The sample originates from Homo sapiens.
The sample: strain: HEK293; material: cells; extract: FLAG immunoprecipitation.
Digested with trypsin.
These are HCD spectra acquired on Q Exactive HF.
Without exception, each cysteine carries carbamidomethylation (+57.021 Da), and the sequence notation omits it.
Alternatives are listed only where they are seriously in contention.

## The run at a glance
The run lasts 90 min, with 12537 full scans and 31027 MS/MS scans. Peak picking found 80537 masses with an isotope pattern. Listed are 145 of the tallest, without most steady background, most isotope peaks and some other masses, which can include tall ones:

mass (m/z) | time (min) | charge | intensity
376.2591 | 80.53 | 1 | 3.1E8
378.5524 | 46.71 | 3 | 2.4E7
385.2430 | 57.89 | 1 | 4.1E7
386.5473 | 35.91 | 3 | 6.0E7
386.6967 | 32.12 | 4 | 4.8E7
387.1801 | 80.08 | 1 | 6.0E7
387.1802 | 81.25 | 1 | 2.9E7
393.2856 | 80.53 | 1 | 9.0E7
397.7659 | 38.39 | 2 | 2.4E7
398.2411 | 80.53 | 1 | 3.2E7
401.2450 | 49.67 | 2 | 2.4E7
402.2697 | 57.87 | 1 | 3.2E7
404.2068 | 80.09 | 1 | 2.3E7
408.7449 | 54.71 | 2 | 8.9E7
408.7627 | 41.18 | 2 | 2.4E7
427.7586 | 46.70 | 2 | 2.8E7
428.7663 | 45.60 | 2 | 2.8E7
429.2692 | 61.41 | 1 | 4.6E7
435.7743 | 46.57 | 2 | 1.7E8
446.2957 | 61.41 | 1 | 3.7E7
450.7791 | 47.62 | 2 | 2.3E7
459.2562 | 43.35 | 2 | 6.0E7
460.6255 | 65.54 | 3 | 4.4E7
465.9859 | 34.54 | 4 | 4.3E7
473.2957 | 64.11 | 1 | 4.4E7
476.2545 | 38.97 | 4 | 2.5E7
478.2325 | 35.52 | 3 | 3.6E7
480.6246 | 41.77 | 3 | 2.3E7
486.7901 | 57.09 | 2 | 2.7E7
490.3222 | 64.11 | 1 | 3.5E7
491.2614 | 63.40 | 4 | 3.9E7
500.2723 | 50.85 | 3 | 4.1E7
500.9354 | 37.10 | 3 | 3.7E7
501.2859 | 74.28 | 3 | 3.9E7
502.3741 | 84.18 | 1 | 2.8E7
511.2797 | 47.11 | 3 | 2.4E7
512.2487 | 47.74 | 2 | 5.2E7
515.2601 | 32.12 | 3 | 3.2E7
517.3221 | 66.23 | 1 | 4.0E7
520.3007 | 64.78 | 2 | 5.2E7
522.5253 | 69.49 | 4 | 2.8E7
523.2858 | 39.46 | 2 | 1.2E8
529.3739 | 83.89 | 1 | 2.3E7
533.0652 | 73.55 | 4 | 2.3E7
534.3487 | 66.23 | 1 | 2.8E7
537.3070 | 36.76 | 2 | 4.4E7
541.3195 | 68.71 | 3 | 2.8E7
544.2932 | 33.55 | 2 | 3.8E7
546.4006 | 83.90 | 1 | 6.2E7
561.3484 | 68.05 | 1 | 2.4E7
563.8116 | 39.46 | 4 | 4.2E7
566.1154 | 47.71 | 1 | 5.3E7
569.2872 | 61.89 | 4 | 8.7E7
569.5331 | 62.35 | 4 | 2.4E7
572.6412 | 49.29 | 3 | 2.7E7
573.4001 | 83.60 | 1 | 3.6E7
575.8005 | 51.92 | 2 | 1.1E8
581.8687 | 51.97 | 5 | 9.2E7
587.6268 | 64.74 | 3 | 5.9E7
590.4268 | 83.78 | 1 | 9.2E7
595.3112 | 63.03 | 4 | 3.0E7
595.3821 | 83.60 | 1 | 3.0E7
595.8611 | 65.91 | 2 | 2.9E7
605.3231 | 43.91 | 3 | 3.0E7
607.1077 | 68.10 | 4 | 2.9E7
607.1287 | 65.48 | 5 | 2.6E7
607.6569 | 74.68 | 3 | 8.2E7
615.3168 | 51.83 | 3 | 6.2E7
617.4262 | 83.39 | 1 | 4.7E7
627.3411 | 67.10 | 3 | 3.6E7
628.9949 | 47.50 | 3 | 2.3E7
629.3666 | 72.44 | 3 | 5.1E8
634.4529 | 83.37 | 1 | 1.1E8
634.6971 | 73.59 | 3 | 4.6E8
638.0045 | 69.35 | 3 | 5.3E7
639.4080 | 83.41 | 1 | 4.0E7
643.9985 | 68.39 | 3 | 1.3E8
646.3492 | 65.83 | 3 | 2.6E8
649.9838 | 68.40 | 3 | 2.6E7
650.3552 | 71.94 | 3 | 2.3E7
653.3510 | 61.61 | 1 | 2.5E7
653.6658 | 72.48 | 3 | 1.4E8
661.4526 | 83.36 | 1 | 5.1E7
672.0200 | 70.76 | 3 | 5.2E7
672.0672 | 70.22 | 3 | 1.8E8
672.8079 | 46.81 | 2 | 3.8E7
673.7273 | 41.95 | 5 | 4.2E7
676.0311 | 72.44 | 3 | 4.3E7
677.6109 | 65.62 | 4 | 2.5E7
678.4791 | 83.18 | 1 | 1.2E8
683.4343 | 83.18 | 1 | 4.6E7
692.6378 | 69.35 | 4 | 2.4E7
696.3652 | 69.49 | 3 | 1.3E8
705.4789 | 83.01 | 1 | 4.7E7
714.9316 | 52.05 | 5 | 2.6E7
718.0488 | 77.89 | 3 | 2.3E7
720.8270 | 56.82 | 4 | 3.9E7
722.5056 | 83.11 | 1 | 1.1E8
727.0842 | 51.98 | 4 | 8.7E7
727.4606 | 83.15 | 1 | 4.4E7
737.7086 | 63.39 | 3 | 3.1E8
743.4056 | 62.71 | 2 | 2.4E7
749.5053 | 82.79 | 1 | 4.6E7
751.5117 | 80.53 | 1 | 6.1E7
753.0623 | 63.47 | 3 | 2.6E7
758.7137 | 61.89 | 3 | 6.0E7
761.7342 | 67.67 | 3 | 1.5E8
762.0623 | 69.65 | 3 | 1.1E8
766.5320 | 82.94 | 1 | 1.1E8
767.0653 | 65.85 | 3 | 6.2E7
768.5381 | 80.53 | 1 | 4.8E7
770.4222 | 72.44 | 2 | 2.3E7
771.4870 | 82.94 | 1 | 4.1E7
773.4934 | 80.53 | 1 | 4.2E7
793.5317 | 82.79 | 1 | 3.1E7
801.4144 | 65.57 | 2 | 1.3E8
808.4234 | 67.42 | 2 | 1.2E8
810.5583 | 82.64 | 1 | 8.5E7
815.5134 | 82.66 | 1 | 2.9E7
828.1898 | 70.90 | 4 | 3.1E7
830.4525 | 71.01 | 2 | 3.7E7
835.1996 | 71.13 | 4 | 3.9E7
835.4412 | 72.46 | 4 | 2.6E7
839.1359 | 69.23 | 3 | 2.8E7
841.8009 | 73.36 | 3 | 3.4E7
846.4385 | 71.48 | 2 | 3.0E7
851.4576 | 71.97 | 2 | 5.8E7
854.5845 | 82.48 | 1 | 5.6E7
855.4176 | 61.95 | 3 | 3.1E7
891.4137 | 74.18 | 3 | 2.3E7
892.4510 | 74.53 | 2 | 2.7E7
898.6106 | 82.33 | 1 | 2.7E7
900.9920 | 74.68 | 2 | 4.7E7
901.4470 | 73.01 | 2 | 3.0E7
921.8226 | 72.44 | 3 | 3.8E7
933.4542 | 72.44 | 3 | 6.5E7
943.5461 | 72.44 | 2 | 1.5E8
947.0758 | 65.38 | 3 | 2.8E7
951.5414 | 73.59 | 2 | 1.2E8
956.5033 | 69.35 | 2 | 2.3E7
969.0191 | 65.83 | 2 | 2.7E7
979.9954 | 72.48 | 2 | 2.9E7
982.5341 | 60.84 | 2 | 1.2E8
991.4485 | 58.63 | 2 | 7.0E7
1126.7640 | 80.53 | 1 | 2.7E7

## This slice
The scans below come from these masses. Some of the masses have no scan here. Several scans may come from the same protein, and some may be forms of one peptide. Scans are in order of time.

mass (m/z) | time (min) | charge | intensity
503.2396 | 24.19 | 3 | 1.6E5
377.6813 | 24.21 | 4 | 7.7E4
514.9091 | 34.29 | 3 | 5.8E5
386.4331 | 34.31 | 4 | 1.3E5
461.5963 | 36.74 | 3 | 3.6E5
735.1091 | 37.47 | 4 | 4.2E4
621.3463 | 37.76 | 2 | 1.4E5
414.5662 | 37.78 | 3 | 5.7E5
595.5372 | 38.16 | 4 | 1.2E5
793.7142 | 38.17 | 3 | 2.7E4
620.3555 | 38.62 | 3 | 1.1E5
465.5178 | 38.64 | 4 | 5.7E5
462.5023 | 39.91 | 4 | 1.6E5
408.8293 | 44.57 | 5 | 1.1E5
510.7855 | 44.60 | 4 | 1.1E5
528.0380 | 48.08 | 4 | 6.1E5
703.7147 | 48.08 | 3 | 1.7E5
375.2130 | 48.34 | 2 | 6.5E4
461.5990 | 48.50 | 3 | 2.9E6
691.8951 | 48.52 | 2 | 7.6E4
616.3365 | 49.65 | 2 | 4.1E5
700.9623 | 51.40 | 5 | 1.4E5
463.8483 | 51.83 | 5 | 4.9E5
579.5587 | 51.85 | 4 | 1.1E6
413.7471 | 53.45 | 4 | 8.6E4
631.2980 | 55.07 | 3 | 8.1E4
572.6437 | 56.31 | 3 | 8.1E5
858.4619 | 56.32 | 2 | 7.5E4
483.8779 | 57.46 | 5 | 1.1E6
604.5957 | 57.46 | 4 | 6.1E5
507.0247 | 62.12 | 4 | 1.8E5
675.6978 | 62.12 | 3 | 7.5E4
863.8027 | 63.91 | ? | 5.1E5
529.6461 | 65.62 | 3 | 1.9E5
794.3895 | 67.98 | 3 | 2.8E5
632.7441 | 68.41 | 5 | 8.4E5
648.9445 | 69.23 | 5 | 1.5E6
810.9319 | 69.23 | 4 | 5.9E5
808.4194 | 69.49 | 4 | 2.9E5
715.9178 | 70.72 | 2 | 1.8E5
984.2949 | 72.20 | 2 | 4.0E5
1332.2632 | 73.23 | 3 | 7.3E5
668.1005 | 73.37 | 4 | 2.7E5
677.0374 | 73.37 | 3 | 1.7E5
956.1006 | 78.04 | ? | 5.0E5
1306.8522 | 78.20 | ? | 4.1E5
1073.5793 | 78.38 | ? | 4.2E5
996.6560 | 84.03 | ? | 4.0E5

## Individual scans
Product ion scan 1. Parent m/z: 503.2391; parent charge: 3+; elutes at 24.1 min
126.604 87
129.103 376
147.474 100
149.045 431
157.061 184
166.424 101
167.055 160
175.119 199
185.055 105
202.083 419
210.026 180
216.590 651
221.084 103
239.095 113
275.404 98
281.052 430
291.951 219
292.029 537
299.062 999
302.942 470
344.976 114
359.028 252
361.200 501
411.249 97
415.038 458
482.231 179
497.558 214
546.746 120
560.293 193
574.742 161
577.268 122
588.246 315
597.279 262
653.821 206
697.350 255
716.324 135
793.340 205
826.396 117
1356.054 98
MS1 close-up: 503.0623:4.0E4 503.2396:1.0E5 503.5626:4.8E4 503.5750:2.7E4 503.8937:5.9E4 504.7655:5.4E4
What each peak is: [(175.119, "y1 +R"), (560.293, "y4 +FHT"), (697.350, "y5 +H"), (826.396, "y6 +E"), (482.231, "y7^2 +H"), (546.746, "y8^2 +E"), (597.279, "y9^2 +T"), (653.821, "y10^2 +L"), (202.083, "b2 +SN"), (185.055, "b2-NH3"), (793.340, "b7-H2O"), (497.558, "prec-NH3^3")]
Sequences that fit: {"SNLTEHEHFHTR": 0.99}
From: Zinc finger protein OZF (ZNF146, Q15072)

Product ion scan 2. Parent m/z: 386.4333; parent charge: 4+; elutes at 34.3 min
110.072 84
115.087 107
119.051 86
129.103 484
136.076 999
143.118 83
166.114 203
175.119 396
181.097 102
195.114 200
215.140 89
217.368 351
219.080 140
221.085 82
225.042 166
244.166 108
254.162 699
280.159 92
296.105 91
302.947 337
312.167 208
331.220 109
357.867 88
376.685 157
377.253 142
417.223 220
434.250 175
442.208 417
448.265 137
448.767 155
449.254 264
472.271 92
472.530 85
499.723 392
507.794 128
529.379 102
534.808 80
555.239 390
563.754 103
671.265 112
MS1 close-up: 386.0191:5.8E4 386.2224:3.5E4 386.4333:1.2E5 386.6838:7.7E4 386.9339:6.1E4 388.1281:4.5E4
What each peak is: [(175.119, "y1 +R"), (331.220, "y2 +R"), (166.114, "y2^2"), (312.167, "y4^2 +YE"), (376.685, "y5^2 +E"), (442.208, "y6^2 +M"), (499.723, "y7^2 +D"), (563.754, "y8^2 +Q"), (254.162, "b2 +RP"), (417.223, "b3 +Y"), (555.239, "y8-NH3^2"), (136.076, "Y immonium")]
Sequences that fit: {"RPYQDMEYERR": 0.99}
From: Isoform 5 of RNA-binding protein 10 (RBM10, P98175-5)

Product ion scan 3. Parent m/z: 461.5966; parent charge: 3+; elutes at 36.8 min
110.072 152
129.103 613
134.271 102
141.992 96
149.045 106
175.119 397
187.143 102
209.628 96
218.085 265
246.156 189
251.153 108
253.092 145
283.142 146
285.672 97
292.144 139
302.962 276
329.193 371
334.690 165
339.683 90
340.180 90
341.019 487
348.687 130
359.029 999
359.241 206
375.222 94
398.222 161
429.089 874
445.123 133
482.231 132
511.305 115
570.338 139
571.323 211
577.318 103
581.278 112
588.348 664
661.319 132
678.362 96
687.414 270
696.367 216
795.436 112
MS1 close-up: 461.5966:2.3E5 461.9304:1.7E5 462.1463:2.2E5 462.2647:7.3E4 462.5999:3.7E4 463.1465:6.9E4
What each peak is: [(175.119, "y1 +R"), (246.156, "y2 +A"), (359.241, "y3 +I"), (588.348, "y5 +QT"), (687.414, "y6 +V"), (577.318, "y10^2"), (482.231, "b4"), (292.144, "b5^2 +T"), (696.367, "b6 +L"), (348.687, "b6^2"), (795.436, "b7 +V"), (398.222, "b7^2"), (570.338, "y5-H2O"), (571.323, "y5-NH3"), (285.672, "y5-H2O^2"), (283.142, "b5-H2O^2"), (678.362, "b6-H2O"), (339.683, "b6-H2O^2"), (253.092, "int. DH"), (110.072, "H immonium")]
Sequences that fit: {"TKDHTLVQTIAR": 0.99}
From: Ribosomal RNA processing protein 1 homolog B (RRP1B, Q14684)

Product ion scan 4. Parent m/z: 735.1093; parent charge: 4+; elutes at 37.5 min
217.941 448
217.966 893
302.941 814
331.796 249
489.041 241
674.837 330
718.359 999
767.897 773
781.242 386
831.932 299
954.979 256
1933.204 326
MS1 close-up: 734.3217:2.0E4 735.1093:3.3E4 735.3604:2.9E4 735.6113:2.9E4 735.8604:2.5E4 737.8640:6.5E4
What each peak is: [(674.837, "y12^2"), (718.359, "y13^2 +S"), (767.897, "y14^2 +V"), (831.932, "y15^2 +Q")]
Sequences that fit: {"KGALETDNSNSSAQVSTVGQTSREQQSK": 0.60}
From: Trinucleotide repeat-containing gene 6B protein (TNRC6B, Q9UPQ9), if the peptide is right

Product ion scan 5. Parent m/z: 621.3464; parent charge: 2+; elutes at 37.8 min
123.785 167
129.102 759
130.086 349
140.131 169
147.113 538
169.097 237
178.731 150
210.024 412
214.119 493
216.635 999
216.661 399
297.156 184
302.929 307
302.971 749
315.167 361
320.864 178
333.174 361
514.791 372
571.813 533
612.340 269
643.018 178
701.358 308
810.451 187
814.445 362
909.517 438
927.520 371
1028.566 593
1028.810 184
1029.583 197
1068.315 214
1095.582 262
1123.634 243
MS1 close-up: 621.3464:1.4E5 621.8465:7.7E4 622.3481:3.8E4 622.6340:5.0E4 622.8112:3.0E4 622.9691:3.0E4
What each peak is: [(147.113, "y1 +K"), (333.174, "y3 +GE"), (701.358, "y6 +RPD"), (814.445, "y7 +I"), (927.520, "y8 +L"), (1028.566, "y9 +T"), (514.791, "y9^2"), (571.813, "y10^2 +N"), (214.119, "b2 +VN"), (315.167, "b3 +T"), (909.517, "b8"), (1095.582, "b10 +GE"), (129.102, "y1-H2O"), (130.086, "y1-NH3"), (297.156, "b3-H2O"), (612.340, "prec-H2O^2")]
Sequences that fit: {"VNTLIRPDGEK": 0.99}
From: Large ribosomal subunit protein uL23 (RPL23A, P62750)

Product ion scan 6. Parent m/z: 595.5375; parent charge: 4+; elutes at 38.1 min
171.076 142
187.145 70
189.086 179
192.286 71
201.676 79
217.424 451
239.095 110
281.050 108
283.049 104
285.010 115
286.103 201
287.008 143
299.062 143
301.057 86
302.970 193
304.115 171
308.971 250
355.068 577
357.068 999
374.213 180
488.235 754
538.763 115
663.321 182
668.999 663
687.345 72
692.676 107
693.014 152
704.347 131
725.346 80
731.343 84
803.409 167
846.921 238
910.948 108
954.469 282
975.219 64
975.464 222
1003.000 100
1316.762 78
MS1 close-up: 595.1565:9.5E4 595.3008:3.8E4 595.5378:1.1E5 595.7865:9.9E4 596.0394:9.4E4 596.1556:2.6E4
What each peak is: [(374.213, "y4"), (704.347, "y7 +GSW"), (803.409, "y8 +V"), (846.921, "y17^2"), (910.948, "y18^2 +Q"), (954.469, "y19^2 +S"), (1003.000, "y20^2 +P"), (668.999, "y20^3"), (692.676, "y21^3 +A"), (189.086, "b2 +ST"), (304.115, "b3 +D"), (171.076, "b2-H2O"), (286.103, "b3-H2O"), (693.014, "y21^3+i")]
Sequences that fit: {"STDAPSQSTGDRKTGSVGSWGAAR": 0.90}
From: Trinucleotide repeat-containing gene 6B protein (TNRC6B, Q9UPQ9)

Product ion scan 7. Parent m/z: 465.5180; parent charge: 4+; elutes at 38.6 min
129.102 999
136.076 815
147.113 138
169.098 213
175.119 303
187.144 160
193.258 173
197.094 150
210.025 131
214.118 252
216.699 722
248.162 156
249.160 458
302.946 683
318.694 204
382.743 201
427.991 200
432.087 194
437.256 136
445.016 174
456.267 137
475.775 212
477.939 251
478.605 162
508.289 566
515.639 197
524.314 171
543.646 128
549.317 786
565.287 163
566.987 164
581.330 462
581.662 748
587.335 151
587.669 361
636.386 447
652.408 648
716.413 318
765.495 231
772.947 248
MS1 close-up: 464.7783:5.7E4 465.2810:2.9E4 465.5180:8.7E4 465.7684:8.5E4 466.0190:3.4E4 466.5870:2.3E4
What each peak is: [(175.119, "y1 +R"), (437.256, "y3 +YV"), (508.289, "y4 +A"), (636.386, "y5 +K"), (318.694, "y5^2"), (382.743, "y6^2 +K"), (475.775, "y8^2 +GE"), (716.413, "y12^2"), (477.939, "y12^3"), (772.947, "y13^2 +L"), (515.639, "y13^3"), (549.317, "y14^3 +T"), (587.335, "y15^3 +N"), (214.118, "b2 +VN"), (197.094, "b2-NH3"), (524.314, "b5-NH3"), (136.076, "Y immonium")]
Sequences that fit: {"VNTLIRPDGEKKAYVR": 0.99}
From: Large ribosomal subunit protein uL23 (RPL23A, P62750)

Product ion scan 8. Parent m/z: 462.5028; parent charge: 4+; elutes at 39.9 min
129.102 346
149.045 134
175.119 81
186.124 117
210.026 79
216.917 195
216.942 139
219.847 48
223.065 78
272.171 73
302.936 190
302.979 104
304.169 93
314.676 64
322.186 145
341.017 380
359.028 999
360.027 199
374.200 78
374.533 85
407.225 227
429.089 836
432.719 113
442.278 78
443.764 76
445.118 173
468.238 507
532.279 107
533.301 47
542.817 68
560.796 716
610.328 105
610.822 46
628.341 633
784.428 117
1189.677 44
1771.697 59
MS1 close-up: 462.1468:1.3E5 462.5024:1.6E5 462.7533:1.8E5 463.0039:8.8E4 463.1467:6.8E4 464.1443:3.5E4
What each peak is: [(175.119, "y1 +R"), (322.186, "y2 +F"), (304.169, "y4^2 +RE"), (432.719, "y7^2 +GAE"), (468.238, "y8^2 +A"), (532.279, "y9^2 +K"), (560.796, "y10^2 +G"), (374.200, "y10^3"), (610.328, "y11^2 +V"), (407.225, "y11^3"), (186.124, "b3^2 +TRL"), (442.278, "b4 +A"), (628.341, "b6 +AD"), (314.676, "b6^2"), (784.428, "b8 +VG"), (374.533, "y10^3+i")]
Sequences that fit: {"TRLAADVGKAGAEREFR": 0.99}
From: ADP/ATP translocase 2 (SLC25A5, P05141)

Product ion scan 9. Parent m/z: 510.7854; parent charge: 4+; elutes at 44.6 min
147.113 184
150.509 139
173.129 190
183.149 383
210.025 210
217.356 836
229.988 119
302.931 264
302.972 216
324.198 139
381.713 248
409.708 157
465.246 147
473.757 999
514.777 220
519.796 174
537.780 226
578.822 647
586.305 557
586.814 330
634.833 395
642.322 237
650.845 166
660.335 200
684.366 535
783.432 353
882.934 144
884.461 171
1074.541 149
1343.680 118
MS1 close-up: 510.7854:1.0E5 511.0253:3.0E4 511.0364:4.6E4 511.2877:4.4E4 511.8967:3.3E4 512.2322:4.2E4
What each peak is: [(147.113, "y1 +K"), (324.198, "y5^2"), (381.713, "y6^2 +D"), (473.757, "y8^2 +PS"), (578.822, "y10^2 +PI"), (684.366, "b6"), (783.432, "b7 +V"), (465.246, "y8-NH3^2")]
Sequences that fit: {"IGRIEDVTPIPSDSTRRK": 0.90}
From: Small ribosomal subunit protein uS11 (RPS14, P62263)

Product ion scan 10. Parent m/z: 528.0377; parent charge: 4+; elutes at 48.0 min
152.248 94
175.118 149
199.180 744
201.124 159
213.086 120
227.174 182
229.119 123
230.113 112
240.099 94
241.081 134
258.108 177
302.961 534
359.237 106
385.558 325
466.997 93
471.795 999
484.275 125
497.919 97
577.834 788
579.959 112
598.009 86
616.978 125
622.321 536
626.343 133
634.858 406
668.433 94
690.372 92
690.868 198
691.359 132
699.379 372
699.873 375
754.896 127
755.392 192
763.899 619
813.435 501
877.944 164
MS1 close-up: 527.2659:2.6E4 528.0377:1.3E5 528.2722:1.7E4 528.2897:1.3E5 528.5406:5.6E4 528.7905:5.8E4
What each peak is: [(175.118, "y1 +R"), (359.237, "y3 +IA"), (471.795, "y8^2"), (577.834, "y10^2 +PD"), (385.558, "y10^3"), (634.858, "y11^2 +N"), (699.379, "y12^2 +E"), (763.899, "y13^2 +E"), (813.435, "y14^2 +V"), (877.944, "y15^2 +E"), (227.174, "b2 +II"), (484.275, "b4 +QE"), (626.343, "y11-NH3^2"), (690.372, "y12-H2O^2"), (690.868, "y12-NH3^2"), (754.896, "y13-H2O^2"), (755.392, "y13-NH3^2"), (199.180, "a2"), (201.124, "int. EV-CO"), (213.086, "int. PD"), (229.119, "int. EV"), (230.113, "int. QE-CO"), (240.099, "int. QE-H2O"), (258.108, "int. QE")]
Sequences that fit: {"IIQEVEENPDLRKGEIAR": 0.99}
From: Major centromere autoantigen B (CENPB, P07199)

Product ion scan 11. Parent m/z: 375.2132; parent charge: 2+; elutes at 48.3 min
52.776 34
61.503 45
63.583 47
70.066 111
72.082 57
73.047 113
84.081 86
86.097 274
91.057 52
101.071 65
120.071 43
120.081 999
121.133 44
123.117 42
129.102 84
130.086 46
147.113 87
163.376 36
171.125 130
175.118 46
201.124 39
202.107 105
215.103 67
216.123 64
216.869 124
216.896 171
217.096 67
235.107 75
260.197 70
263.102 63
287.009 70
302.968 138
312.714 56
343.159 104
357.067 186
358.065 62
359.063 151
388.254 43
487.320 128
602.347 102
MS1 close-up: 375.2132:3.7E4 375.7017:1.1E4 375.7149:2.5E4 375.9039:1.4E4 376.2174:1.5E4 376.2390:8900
What each peak is: [(147.113, "y1 +K"), (260.197, "y2 +I"), (602.347, "y6"), (235.107, "b2 +FS"), (129.102, "y1-H2O"), (130.086, "y1-NH3"), (217.096, "b2-H2O"), (343.159, "int. SSAP"), (70.066, "P immonium"), (84.081, "K-NH3 immonium"), (86.097, "L/I immonium"), (120.081, "F immonium")]
Sequences that fit: {"FSSAPIK": 0.25, "FSSAPLK": 0.25}
From: Uncharacterized protein FAM120AOS (FAM120AOS, Q5T036) (or a close relative), if the peptide is right

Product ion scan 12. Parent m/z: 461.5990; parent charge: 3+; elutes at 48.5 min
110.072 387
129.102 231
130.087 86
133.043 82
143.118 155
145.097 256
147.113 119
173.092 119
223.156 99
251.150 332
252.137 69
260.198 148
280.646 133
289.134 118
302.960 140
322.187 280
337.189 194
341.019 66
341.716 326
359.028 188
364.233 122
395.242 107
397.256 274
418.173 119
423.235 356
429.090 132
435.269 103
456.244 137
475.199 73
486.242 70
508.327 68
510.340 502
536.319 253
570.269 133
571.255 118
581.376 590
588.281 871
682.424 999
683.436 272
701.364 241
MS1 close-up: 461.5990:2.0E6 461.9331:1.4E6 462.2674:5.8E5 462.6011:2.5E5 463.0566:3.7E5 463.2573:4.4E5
What each peak is: [(147.113, "y1 +K"), (260.198, "y2 +I"), (397.256, "y3 +H"), (510.340, "y4 +L"), (581.376, "y5 +A"), (682.424, "y6 +T"), (341.716, "y6^2"), (289.134, "b2 +CK"), (418.173, "b3 +E"), (588.281, "b5 +LG"), (701.364, "b6 +I"), (129.102, "y1-H2O"), (130.087, "y1-NH3"), (570.269, "b5-H2O"), (571.255, "b5-NH3"), (133.043, "a1"), (145.097, "int. TA-CO"), (173.092, "int. TA"), (223.156, "int. LH-CO"), (251.150, "int. LH"), (322.187, "int. ALH"), (364.233, "int. LHI"), (423.235, "int. TALH"), (435.269, "int. ALHI"), (110.072, "H immonium")]
Sequences that fit: {"CKELGITALHIK": 0.98}
From: Small ribosomal subunit protein uS11 (RPS14, P62263)

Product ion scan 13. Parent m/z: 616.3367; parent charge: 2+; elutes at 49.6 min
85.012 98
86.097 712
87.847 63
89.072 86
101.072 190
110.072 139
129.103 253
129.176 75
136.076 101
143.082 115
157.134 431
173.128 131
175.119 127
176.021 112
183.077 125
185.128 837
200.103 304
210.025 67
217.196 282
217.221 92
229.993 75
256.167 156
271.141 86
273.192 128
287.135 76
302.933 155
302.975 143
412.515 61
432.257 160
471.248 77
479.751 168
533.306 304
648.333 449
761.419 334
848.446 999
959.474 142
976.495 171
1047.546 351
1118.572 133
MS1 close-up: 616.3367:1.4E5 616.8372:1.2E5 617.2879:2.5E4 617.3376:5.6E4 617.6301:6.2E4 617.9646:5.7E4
What each peak is: [(175.119, "y1 +R"), (432.257, "y4 +SGL"), (533.306, "y5 +T"), (648.333, "y6 +D"), (761.419, "y7 +L"), (848.446, "y8 +S"), (976.495, "y9 +Q"), (1047.546, "y10 +A"), (1118.572, "y11 +A"), (185.128, "b2 +LA"), (256.167, "b3 +A"), (959.474, "y9-NH3"), (479.751, "y9-H2O^2"), (157.134, "a2"), (143.082, "int. AA"), (200.103, "int. AQ"), (271.141, "int. AAQ"), (287.135, "int. AQS"), (86.097, "L/I immonium"), (101.072, "Q immonium")]
Sequences that fit: {"LAAQSLDTSGLR": 0.99}
From: Major centromere autoantigen B (CENPB, P07199)

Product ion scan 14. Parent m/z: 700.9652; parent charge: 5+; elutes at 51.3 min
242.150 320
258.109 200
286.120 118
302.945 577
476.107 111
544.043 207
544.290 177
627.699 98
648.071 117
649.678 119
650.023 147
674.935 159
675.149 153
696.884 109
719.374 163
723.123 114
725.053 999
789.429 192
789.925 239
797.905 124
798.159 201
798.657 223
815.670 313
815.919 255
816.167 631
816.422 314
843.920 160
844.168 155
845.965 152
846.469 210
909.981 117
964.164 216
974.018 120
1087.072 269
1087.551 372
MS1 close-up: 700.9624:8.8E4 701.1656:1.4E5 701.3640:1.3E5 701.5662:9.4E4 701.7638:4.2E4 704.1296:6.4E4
What each peak is: [(789.429, "y6"), (696.884, "y11^2"), (845.965, "y14^2 +LQG"), (909.981, "y15^2 +Q"), (974.018, "y17^2 +GA"), (649.678, "y17^3"), (1087.072, "y19^2 +PE"), (725.053, "y19^3"), (242.150, "b2 +IQ"), (258.109, "int. AGE"), (846.469, "y14^2+i")]
Sequences that fit: {"IQAGEIGEMKDGVPEGAQLQGPVHRNPTYRPR": 0.60}
From: Y-box-binding protein 3 (YBX3, P16989), if the peptide is right

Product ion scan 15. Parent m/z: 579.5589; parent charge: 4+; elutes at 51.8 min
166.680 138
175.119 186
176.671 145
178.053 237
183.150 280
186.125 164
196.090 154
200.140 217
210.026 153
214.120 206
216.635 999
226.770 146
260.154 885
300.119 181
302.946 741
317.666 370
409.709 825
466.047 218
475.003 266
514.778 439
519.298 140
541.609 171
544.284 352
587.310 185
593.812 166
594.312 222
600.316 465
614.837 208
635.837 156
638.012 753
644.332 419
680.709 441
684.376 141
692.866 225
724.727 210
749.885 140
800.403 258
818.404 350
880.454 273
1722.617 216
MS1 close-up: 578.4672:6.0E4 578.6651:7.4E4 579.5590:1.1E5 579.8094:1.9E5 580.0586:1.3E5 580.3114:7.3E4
What each peak is: [(175.119, "y1 +R"), (216.635, "y3^2 +TR"), (519.298, "y4 +S"), (260.154, "y4^2"), (317.666, "y5^2 +D"), (818.404, "y7 +PS"), (409.709, "y7^2"), (514.778, "y9^2 +PI"), (614.837, "y11^2 +VT"), (600.316, "y16^3"), (638.012, "y17^3 +I"), (680.709, "y18^3 +K"), (544.284, "b10^2"), (593.812, "b11^2 +V"), (644.332, "b12^2 +T"), (692.866, "b13^2 +P"), (800.403, "y7-H2O"), (635.837, "b12-NH3^2"), (300.119, "int. PSD"), (594.312, "b11^2+i")]
Sequences that fit: {"SGMKIGRIEDVTPIPSDSTRR": 0.99}
From: Small ribosomal subunit protein uS11 (RPS14, P62263)

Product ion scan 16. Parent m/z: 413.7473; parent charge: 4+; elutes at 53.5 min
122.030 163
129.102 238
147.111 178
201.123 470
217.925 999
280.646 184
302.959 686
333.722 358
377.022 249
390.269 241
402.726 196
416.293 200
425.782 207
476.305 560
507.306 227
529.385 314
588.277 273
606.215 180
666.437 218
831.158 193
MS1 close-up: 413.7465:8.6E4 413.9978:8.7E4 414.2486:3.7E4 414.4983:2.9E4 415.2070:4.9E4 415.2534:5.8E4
Compared with scan 12, the neutral mass is about 269.18 Da heavier. Recurring here: that scan's b5. Moved by the same mass, divided by the ion's charge: that scan's y1 to 416.293 (y3 here), y3 to 666.437 (y5 here), y6^2 to 476.305 (y8^2 here).
What each peak is: [(416.293, "y3 +KLR"), (666.437, "y5 +HI"), (333.722, "y5^2"), (425.782, "y7^2 +AL"), (476.305, "y8^2 +T"), (588.277, "b5")]
Sequences that fit: {"CKELGITALHIKLR": 0.99}
From: Small ribosomal subunit protein uS11 (RPS14, P62263)

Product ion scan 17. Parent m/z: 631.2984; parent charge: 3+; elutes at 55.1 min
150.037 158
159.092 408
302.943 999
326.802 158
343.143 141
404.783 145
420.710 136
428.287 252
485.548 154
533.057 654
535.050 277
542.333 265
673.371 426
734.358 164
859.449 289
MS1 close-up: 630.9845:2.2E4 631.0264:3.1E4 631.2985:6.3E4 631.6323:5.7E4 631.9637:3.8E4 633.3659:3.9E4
What each peak is: [(428.287, "y4"), (542.333, "y5 +N"), (673.371, "y6 +M"), (859.449, "y7 +W"), (343.143, "b3-H2O"), (159.092, "W immonium")]
Sequences that fit: {"CSLKGGNNDSWMNPLAK": 0.90}
From: Trinucleotide repeat-containing gene 6B protein (TNRC6B, Q9UPQ9)

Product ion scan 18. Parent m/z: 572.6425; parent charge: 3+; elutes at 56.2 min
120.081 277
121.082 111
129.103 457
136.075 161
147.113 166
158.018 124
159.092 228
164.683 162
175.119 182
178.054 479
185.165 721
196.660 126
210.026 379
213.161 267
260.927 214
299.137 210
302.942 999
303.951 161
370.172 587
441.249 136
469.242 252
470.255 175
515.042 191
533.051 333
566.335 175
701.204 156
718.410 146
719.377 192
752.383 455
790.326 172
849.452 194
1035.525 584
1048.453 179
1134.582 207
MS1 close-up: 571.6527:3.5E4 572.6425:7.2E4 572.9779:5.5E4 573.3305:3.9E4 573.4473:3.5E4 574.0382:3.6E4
What each peak is: [(147.113, "y1 +K"), (718.410, "y6"), (849.452, "y7 +M"), (1035.525, "y8 +W"), (1134.582, "y9 +V"), (752.383, "y13^2"), (213.161, "b2 +VL"), (129.103, "y1-H2O"), (185.165, "a2"), (299.137, "int. PSN"), (370.172, "int. PSNA"), (469.242, "int. PSNAV"), (159.092, "W immonium")]
Sequences that fit: {"VLPSNAVWMENSKLK": 0.90}
From: Acyl-coenzyme A thioesterase 9, mitochondrial (ACOT9, Q9Y305)

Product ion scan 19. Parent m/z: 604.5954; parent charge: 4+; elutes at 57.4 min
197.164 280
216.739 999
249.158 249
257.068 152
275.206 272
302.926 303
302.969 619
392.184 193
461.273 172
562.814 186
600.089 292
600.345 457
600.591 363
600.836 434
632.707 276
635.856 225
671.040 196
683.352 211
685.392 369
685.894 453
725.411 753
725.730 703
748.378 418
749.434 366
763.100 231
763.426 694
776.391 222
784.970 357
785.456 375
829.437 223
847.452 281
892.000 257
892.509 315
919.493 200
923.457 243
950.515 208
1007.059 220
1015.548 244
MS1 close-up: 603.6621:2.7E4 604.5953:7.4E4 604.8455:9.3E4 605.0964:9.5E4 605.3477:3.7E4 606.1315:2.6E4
What each peak is: [(275.206, "y2 +KK"), (461.273, "y4 +GE"), (829.437, "y7 +RPD"), (635.856, "y11^2"), (685.392, "y12^2 +V"), (749.434, "y13^2 +K"), (784.970, "y14^2 +A"), (892.000, "y16^2 +DV"), (632.707, "y17^3 +I"), (671.040, "y18^3 +D"), (725.411, "y19^3 +Y"), (763.100, "y20^3 +L"), (748.378, "b6"), (847.452, "b7 +V"), (785.456, "b14-NH3^2"), (600.089, "prec-H2O^4"), (600.345, "prec-NH3^4"), (600.591, "prec-NH3^4+i"), (600.836, "prec-NH3^4+2i"), (685.894, "y12^2+i"), (892.509, "y16^2+i")]
Sequences that fit: {"KLYDIDVAKVNTLIRPDGEKK": 0.99}
From: Large ribosomal subunit protein uL23 (RPL23A, P62750)

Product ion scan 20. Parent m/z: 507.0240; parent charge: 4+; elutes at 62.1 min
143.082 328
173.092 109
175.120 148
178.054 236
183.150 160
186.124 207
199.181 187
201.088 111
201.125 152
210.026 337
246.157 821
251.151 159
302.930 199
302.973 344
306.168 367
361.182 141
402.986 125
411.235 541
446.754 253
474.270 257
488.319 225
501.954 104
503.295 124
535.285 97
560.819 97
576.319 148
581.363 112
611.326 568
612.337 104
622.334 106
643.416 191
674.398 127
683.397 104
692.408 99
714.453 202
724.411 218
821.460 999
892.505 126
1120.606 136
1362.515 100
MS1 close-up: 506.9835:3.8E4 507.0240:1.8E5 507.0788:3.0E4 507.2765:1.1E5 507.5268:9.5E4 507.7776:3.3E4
What each peak is: [(175.120, "y1 +R"), (246.157, "y2 +A"), (361.182, "y3 +D"), (474.270, "y4 +L"), (611.326, "y5 +H"), (306.168, "y5^2"), (724.411, "y6 +L"), (821.460, "y7 +P"), (411.235, "y7^2"), (892.505, "y8 +A"), (446.754, "y8^2"), (503.295, "y9^2 +L"), (1120.606, "y10 +D"), (560.819, "y10^2"), (501.954, "y14^3"), (143.082, "b2 +AA"), (173.092, "int. AE-CO"), (186.124, "int. GK"), (201.088, "int. AE"), (251.151, "int. LH"), (576.319, "int. PLHLD")]
Sequences that fit: {"AAESYGKVVDLAPLHLDAR": 0.99}
From: General transcription factor 3C polypeptide 3 (GTF3C3, Q9Y5Q9)

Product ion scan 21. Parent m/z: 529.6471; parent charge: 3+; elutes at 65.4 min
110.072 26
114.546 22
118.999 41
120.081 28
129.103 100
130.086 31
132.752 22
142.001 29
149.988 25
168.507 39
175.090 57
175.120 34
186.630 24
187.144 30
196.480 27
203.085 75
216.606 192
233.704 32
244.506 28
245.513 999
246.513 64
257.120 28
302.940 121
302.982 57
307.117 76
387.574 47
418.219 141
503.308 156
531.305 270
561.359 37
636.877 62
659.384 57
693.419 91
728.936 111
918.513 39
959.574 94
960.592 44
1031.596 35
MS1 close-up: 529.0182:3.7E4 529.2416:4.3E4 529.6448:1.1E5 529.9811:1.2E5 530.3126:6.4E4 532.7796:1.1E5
What each peak is: [(187.144, "y3^2 +ILK"), (561.359, "y5 +ST"), (959.574, "y9"), (418.219, "b3 +RFN"), (531.305, "b4 +I"), (129.103, "y1-H2O"), (130.086, "y1-NH3"), (503.308, "a4"), (120.081, "F immonium")]
Sequences that fit: {"RFNIPPSTLSTILK": 0.90}
From: Major centromere autoantigen B (CENPB, P07199)

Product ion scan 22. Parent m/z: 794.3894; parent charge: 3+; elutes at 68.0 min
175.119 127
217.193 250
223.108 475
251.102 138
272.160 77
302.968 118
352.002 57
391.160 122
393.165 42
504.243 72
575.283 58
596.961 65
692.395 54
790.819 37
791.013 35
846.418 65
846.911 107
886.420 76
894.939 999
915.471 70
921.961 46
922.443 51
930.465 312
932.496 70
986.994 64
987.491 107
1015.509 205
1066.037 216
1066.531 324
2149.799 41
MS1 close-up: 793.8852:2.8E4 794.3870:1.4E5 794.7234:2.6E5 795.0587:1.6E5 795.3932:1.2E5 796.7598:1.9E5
What each peak is: [(175.119, "y1 +R"), (932.496, "y7"), (846.418, "y13^2"), (894.939, "y14^2 +P"), (930.465, "y15^2 +A"), (986.994, "y16^2 +L"), (1015.509, "y17^2 +G"), (1066.037, "y18^2 +T"), (251.102, "b2 +SY"), (915.471, "y7-NH3"), (886.420, "y14-NH3^2"), (921.961, "y15-NH3^2"), (391.160, "b4-H2O"), (504.243, "b5-H2O"), (575.283, "b6-H2O"), (223.108, "a2"), (272.160, "int. TGL"), (987.491, "y16^2+i"), (1066.531, "y18^2+i")]
Sequences that fit: {"SYTGLAPGYTYQFPEFRVER": 0.90}
From: RNA-binding protein Musashi homolog 1 (MSI1, O43347)

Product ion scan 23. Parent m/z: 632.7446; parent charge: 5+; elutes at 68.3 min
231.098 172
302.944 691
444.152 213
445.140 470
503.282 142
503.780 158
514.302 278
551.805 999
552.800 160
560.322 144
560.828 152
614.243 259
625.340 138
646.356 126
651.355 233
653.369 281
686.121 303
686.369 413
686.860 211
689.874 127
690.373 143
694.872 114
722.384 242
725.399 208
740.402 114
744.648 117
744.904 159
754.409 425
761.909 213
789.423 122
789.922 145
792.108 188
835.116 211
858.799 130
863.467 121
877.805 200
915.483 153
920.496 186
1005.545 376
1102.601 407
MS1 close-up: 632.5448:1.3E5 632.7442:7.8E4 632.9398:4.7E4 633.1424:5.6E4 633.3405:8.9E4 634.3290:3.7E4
What each peak is: [(514.302, "y4"), (651.355, "y5 +H"), (1005.545, "y9"), (503.282, "y9^2"), (1102.601, "y10 +P"), (551.805, "y10^2"), (625.340, "y11^2 +F"), (858.799, "y23^3"), (725.399, "b14^2"), (789.423, "b15^2 +Q"), (689.874, "y12-H2O^2"), (503.780, "y9^2+i"), (690.373, "y12-H2O^2+i"), (789.922, "b15^2+i")]
Sequences that fit: {"LAAQSLDTSGLRHVQLAFFPPGTVHPLER with an M+2 precursor": 0.90}
From: Major centromere autoantigen B (CENPB, P07199)

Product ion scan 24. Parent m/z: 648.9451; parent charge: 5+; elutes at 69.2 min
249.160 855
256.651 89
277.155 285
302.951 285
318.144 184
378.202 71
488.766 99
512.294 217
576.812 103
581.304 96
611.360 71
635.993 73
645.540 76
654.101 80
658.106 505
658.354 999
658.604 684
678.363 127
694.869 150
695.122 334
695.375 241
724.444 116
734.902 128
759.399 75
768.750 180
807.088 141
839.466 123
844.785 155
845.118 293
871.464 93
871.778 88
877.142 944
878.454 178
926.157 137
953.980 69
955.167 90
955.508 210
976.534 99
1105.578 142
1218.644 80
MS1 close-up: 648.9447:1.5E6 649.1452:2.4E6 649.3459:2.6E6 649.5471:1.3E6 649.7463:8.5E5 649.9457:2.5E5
What each peak is: [(512.294, "y4"), (256.651, "y4^2"), (611.360, "y5 +V"), (724.444, "y6 +L"), (839.466, "y7 +D"), (976.534, "y8 +H"), (488.766, "y8^2"), (1105.578, "y9 +E"), (1218.644, "y10 +L"), (678.363, "y11^2 +H"), (734.902, "y12^2 +L"), (768.750, "y19^3"), (807.088, "y20^3 +D"), (844.785, "y21^3 +I"), (877.142, "y22^3 +P"), (926.157, "y23^3 +F"), (955.167, "y24^3 +S"), (277.155, "b2 +YL"), (378.202, "b3 +T"), (249.160, "a2"), (645.540, "prec-NH3^5"), (845.118, "y21^3+i"), (955.508, "y24^3+i")]
Sequences that fit: {"YLTSFPIDDRVQSHILHLEHDLVHVTR": 0.99}
From: Major centromere autoantigen B (CENPB, P07199)

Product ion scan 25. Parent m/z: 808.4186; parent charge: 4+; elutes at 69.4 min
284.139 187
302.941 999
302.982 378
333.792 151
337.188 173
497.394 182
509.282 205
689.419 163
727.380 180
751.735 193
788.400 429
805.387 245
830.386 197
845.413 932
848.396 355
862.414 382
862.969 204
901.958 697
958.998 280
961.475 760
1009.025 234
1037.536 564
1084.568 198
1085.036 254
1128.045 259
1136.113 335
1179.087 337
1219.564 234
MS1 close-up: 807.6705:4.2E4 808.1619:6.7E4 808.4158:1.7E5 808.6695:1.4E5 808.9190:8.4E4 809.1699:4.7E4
What each peak is: [(509.282, "y9^2"), (788.400, "y14^2"), (845.413, "y15^2 +N"), (901.958, "y16^2 +I"), (1009.025, "y18^2 +TL"), (1037.536, "y19^2 +G"), (848.396, "b9"), (961.475, "b10 +L"), (830.386, "b9-H2O")]
Sequences that fit: {"EGDAHPLGALPVGTLINNVESEPGRGAQYIR": 0.90}
From: Large ribosomal subunit protein uL2m (MRPL2, Q5T653)

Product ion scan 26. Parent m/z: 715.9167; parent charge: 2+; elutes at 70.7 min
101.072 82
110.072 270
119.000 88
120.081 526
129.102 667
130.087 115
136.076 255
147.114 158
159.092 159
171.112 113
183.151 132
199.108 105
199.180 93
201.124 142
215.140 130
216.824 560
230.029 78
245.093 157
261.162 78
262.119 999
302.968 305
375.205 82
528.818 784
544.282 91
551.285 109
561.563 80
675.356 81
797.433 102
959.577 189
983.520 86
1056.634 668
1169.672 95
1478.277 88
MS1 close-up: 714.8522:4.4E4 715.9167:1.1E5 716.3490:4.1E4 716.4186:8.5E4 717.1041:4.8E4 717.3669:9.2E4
Against scan 21, this peptide measures about 156.10 Da lighter. The peaks in common include scan 21's y9. Shifted by that mass: that scan's b3 to 262.119 (b2 here), b4 to 375.205 (b3 here).
What each peak is: [(147.114, "y1 +K"), (959.577, "y9"), (1056.634, "y10 +P"), (528.818, "y10^2"), (262.119, "b2 +FN"), (375.205, "b3 +I"), (129.102, "y1-H2O"), (130.087, "y1-NH3"), (245.093, "b2-NH3"), (201.124, "int. LS"), (215.140, "int. TL"), (120.081, "F immonium")]
Sequences that fit: {"FNIPPSTLSTILK": 0.90}
From: Major centromere autoantigen B (CENPB, P07199)

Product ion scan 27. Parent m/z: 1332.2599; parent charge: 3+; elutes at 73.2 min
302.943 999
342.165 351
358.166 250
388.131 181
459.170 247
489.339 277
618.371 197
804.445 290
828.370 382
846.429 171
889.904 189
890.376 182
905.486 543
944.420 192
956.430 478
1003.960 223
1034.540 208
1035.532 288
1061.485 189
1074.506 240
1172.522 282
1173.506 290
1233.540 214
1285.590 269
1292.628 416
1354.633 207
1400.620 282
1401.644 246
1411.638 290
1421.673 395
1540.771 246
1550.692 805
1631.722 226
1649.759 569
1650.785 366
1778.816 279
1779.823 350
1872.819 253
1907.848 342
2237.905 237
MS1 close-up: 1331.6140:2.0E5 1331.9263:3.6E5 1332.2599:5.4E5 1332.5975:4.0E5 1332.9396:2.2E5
What each peak is: [(489.339, "y4"), (618.371, "y5 +E"), (804.445, "y7 +GE"), (905.486, "y8 +T"), (1034.540, "y9 +E"), (1292.628, "y11 +EE"), (1421.673, "y12 +E"), (1649.759, "y14 +EV"), (1778.816, "y15 +E"), (889.904, "y15^2"), (944.420, "b16^2"), (1173.506, "b20^2"), (459.170, "int. DLDD"), (1779.823, "y15+i")]
Sequences that fit: {"MADIDNK[Acetyl]EQSELDQDLDDVEEVEEEETGEETKLK": 0.85}
From: Nucleosome assembly protein 1-like 1 (NAP1L1, P55209)

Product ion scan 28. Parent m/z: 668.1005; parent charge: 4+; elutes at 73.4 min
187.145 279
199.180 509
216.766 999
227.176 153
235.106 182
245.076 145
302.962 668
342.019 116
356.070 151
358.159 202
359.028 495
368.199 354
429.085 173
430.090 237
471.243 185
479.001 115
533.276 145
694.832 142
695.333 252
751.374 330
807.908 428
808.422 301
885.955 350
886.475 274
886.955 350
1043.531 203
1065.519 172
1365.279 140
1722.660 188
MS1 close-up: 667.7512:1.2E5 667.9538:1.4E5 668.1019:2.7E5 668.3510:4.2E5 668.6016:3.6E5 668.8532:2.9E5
What each peak is: [(533.276, "y9^2"), (694.832, "y11^2 +CY"), (751.374, "y12^2 +I"), (807.908, "y13^2 +L"), (885.955, "y15^2 +GV"), (1043.531, "y18^2 +DSL"), (227.176, "b2 +IL"), (471.243, "b4 +ED"), (199.180, "a2"), (358.159, "int. LED")]
Sequences that fit: {"ILEDLDSLGVLICYMHNKIHSAK": 0.90}
From: Acyl-coenzyme A thioesterase 9, mitochondrial (ACOT9, Q9Y305)

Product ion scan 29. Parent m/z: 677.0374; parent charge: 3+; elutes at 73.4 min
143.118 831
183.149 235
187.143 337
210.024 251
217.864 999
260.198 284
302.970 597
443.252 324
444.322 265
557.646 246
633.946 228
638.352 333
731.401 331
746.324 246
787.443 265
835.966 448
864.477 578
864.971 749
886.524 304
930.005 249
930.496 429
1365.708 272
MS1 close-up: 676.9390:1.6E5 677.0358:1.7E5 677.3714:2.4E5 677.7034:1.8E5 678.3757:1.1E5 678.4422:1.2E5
What each peak is: [(260.198, "y2 +LK"), (187.143, "y3^2 +L"), (444.322, "y4 +A"), (787.443, "y14^2"), (835.966, "y15^2 +P"), (864.477, "y16^2 +G"), (930.005, "y17^2 +M"), (143.118, "a2"), (864.971, "y16^2+i")]
Sequences that fit: {"GLMGPLTELDTKDVDALLK": 0.90}
From: Transcriptional adapter 3 (TADA3, O75528)

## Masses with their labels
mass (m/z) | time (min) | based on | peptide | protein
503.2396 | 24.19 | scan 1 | SNLTEHEHFHTR | ZNF146
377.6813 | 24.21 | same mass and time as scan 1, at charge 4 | SNLTEHEHFHTR | ZNF146
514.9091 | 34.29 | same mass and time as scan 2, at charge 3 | RPYQDMEYERR | RBM10
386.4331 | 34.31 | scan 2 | RPYQDMEYERR | RBM10
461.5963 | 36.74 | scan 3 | TKDHTLVQTIAR | RRP1B
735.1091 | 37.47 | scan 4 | KGALETDNSNSSAQVSTVGQTSREQQSK (uncertain) | TNRC6B, if the peptide is right
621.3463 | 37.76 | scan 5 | VNTLIRPDGEK | RPL23A
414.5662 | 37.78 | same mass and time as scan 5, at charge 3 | VNTLIRPDGEK | RPL23A
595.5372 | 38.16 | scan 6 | STDAPSQSTGDRKTGSVGSWGAAR | TNRC6B
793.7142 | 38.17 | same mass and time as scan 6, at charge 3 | STDAPSQSTGDRKTGSVGSWGAAR | TNRC6B
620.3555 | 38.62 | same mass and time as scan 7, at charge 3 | VNTLIRPDGEKKAYVR | RPL23A
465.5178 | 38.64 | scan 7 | VNTLIRPDGEKKAYVR | RPL23A
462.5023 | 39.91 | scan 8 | TRLAADVGKAGAEREFR | SLC25A5
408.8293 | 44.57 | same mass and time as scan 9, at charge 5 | IGRIEDVTPIPSDSTRRK | RPS14
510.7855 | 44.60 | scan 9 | IGRIEDVTPIPSDSTRRK | RPS14
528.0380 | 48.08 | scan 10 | IIQEVEENPDLRKGEIAR | CENPB
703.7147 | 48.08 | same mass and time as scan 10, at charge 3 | IIQEVEENPDLRKGEIAR | CENPB
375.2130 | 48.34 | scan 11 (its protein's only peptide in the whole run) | FSSAPIK (only a guess) | FAM120AOS (or a close relative), if the peptide is right (rests on one peptide)
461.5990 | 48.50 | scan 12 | CKELGITALHIK | RPS14
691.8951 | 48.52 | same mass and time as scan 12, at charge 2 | CKELGITALHIK | RPS14
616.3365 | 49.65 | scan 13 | LAAQSLDTSGLR | CENPB
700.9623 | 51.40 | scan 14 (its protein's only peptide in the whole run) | IQAGEIGEMKDGVPEGAQLQGPVHRNPTYRPR (uncertain) | YBX3, if the peptide is right (rests on one peptide)
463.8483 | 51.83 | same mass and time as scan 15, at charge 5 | SGMKIGRIEDVTPIPSDSTRR | RPS14
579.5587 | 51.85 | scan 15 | SGMKIGRIEDVTPIPSDSTRR | RPS14
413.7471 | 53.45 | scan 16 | CKELGITALHIKLR | RPS14
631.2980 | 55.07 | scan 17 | CSLKGGNNDSWMNPLAK | TNRC6B
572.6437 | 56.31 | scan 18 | VLPSNAVWMENSKLK | ACOT9
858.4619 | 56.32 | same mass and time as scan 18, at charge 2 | VLPSNAVWMENSKLK | ACOT9
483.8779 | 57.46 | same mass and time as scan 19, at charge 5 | KLYDIDVAKVNTLIRPDGEKK | RPL23A
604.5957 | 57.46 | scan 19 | KLYDIDVAKVNTLIRPDGEKK | RPL23A
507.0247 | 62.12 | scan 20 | AAESYGKVVDLAPLHLDAR | GTF3C3
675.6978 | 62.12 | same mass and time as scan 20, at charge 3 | AAESYGKVVDLAPLHLDAR | GTF3C3
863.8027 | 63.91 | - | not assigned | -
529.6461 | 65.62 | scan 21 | RFNIPPSTLSTILK | CENPB
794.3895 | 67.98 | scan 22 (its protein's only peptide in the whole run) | SYTGLAPGYTYQFPEFRVER | MSI1 (rests on one peptide)
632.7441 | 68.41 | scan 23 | LAAQSLDTSGLRHVQLAFFPPGTVHPLER with an M+2 precursor | CENPB
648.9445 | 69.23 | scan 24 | YLTSFPIDDRVQSHILHLEHDLVHVTR | CENPB
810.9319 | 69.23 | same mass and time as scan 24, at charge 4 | YLTSFPIDDRVQSHILHLEHDLVHVTR | CENPB
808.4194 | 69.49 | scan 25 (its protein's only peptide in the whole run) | EGDAHPLGALPVGTLINNVESEPGRGAQYIR | MRPL2 (rests on one peptide)
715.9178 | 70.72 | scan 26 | FNIPPSTLSTILK | CENPB
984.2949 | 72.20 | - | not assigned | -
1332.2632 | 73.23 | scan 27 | MADIDNK[Acetyl]EQSELDQDLDDVEEVEEEETGEETKLK | NAP1L1
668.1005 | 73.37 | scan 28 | ILEDLDSLGVLICYMHNKIHSAK | ACOT9
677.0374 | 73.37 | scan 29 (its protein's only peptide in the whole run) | GLMGPLTELDTKDVDALLK | TADA3 (rests on one peptide)
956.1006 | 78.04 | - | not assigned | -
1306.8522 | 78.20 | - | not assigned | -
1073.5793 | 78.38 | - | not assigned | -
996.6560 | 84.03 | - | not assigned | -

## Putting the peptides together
- Scans 5, 7 and 19: 3 peptides of Large ribosomal subunit protein uL23 (RPL23A, P62750). These scans cover residues 115-139 of its 156 residues.
- Scans 6 and 17: 2 peptides of Trinucleotide repeat-containing gene 6B protein (TNRC6B, Q9UPQ9). These scans cover residues 406-429 and 1048-1064 of its 1833 residues. Scan 4 may belong here too.
- Scans 9, 12, 15 and 16: 4 peptides of Small ribosomal subunit protein uS11 (RPS14, P62263). These scans cover residues 85-98 and 122-143 of its 151 residues.
- Scans 10, 13, 21, 23, 24 and 26: 6 peptides of Major centromere autoantigen B (CENPB, P07199). These scans cover residues 16-47, 299-327 and 557-583 of its 599 residues.
- Scans 18 and 28: 2 peptides of Acyl-coenzyme A thioesterase 9, mitochondrial (ACOT9, Q9Y305). These scans cover residues 116-138 and 280-294 of its 439 residues.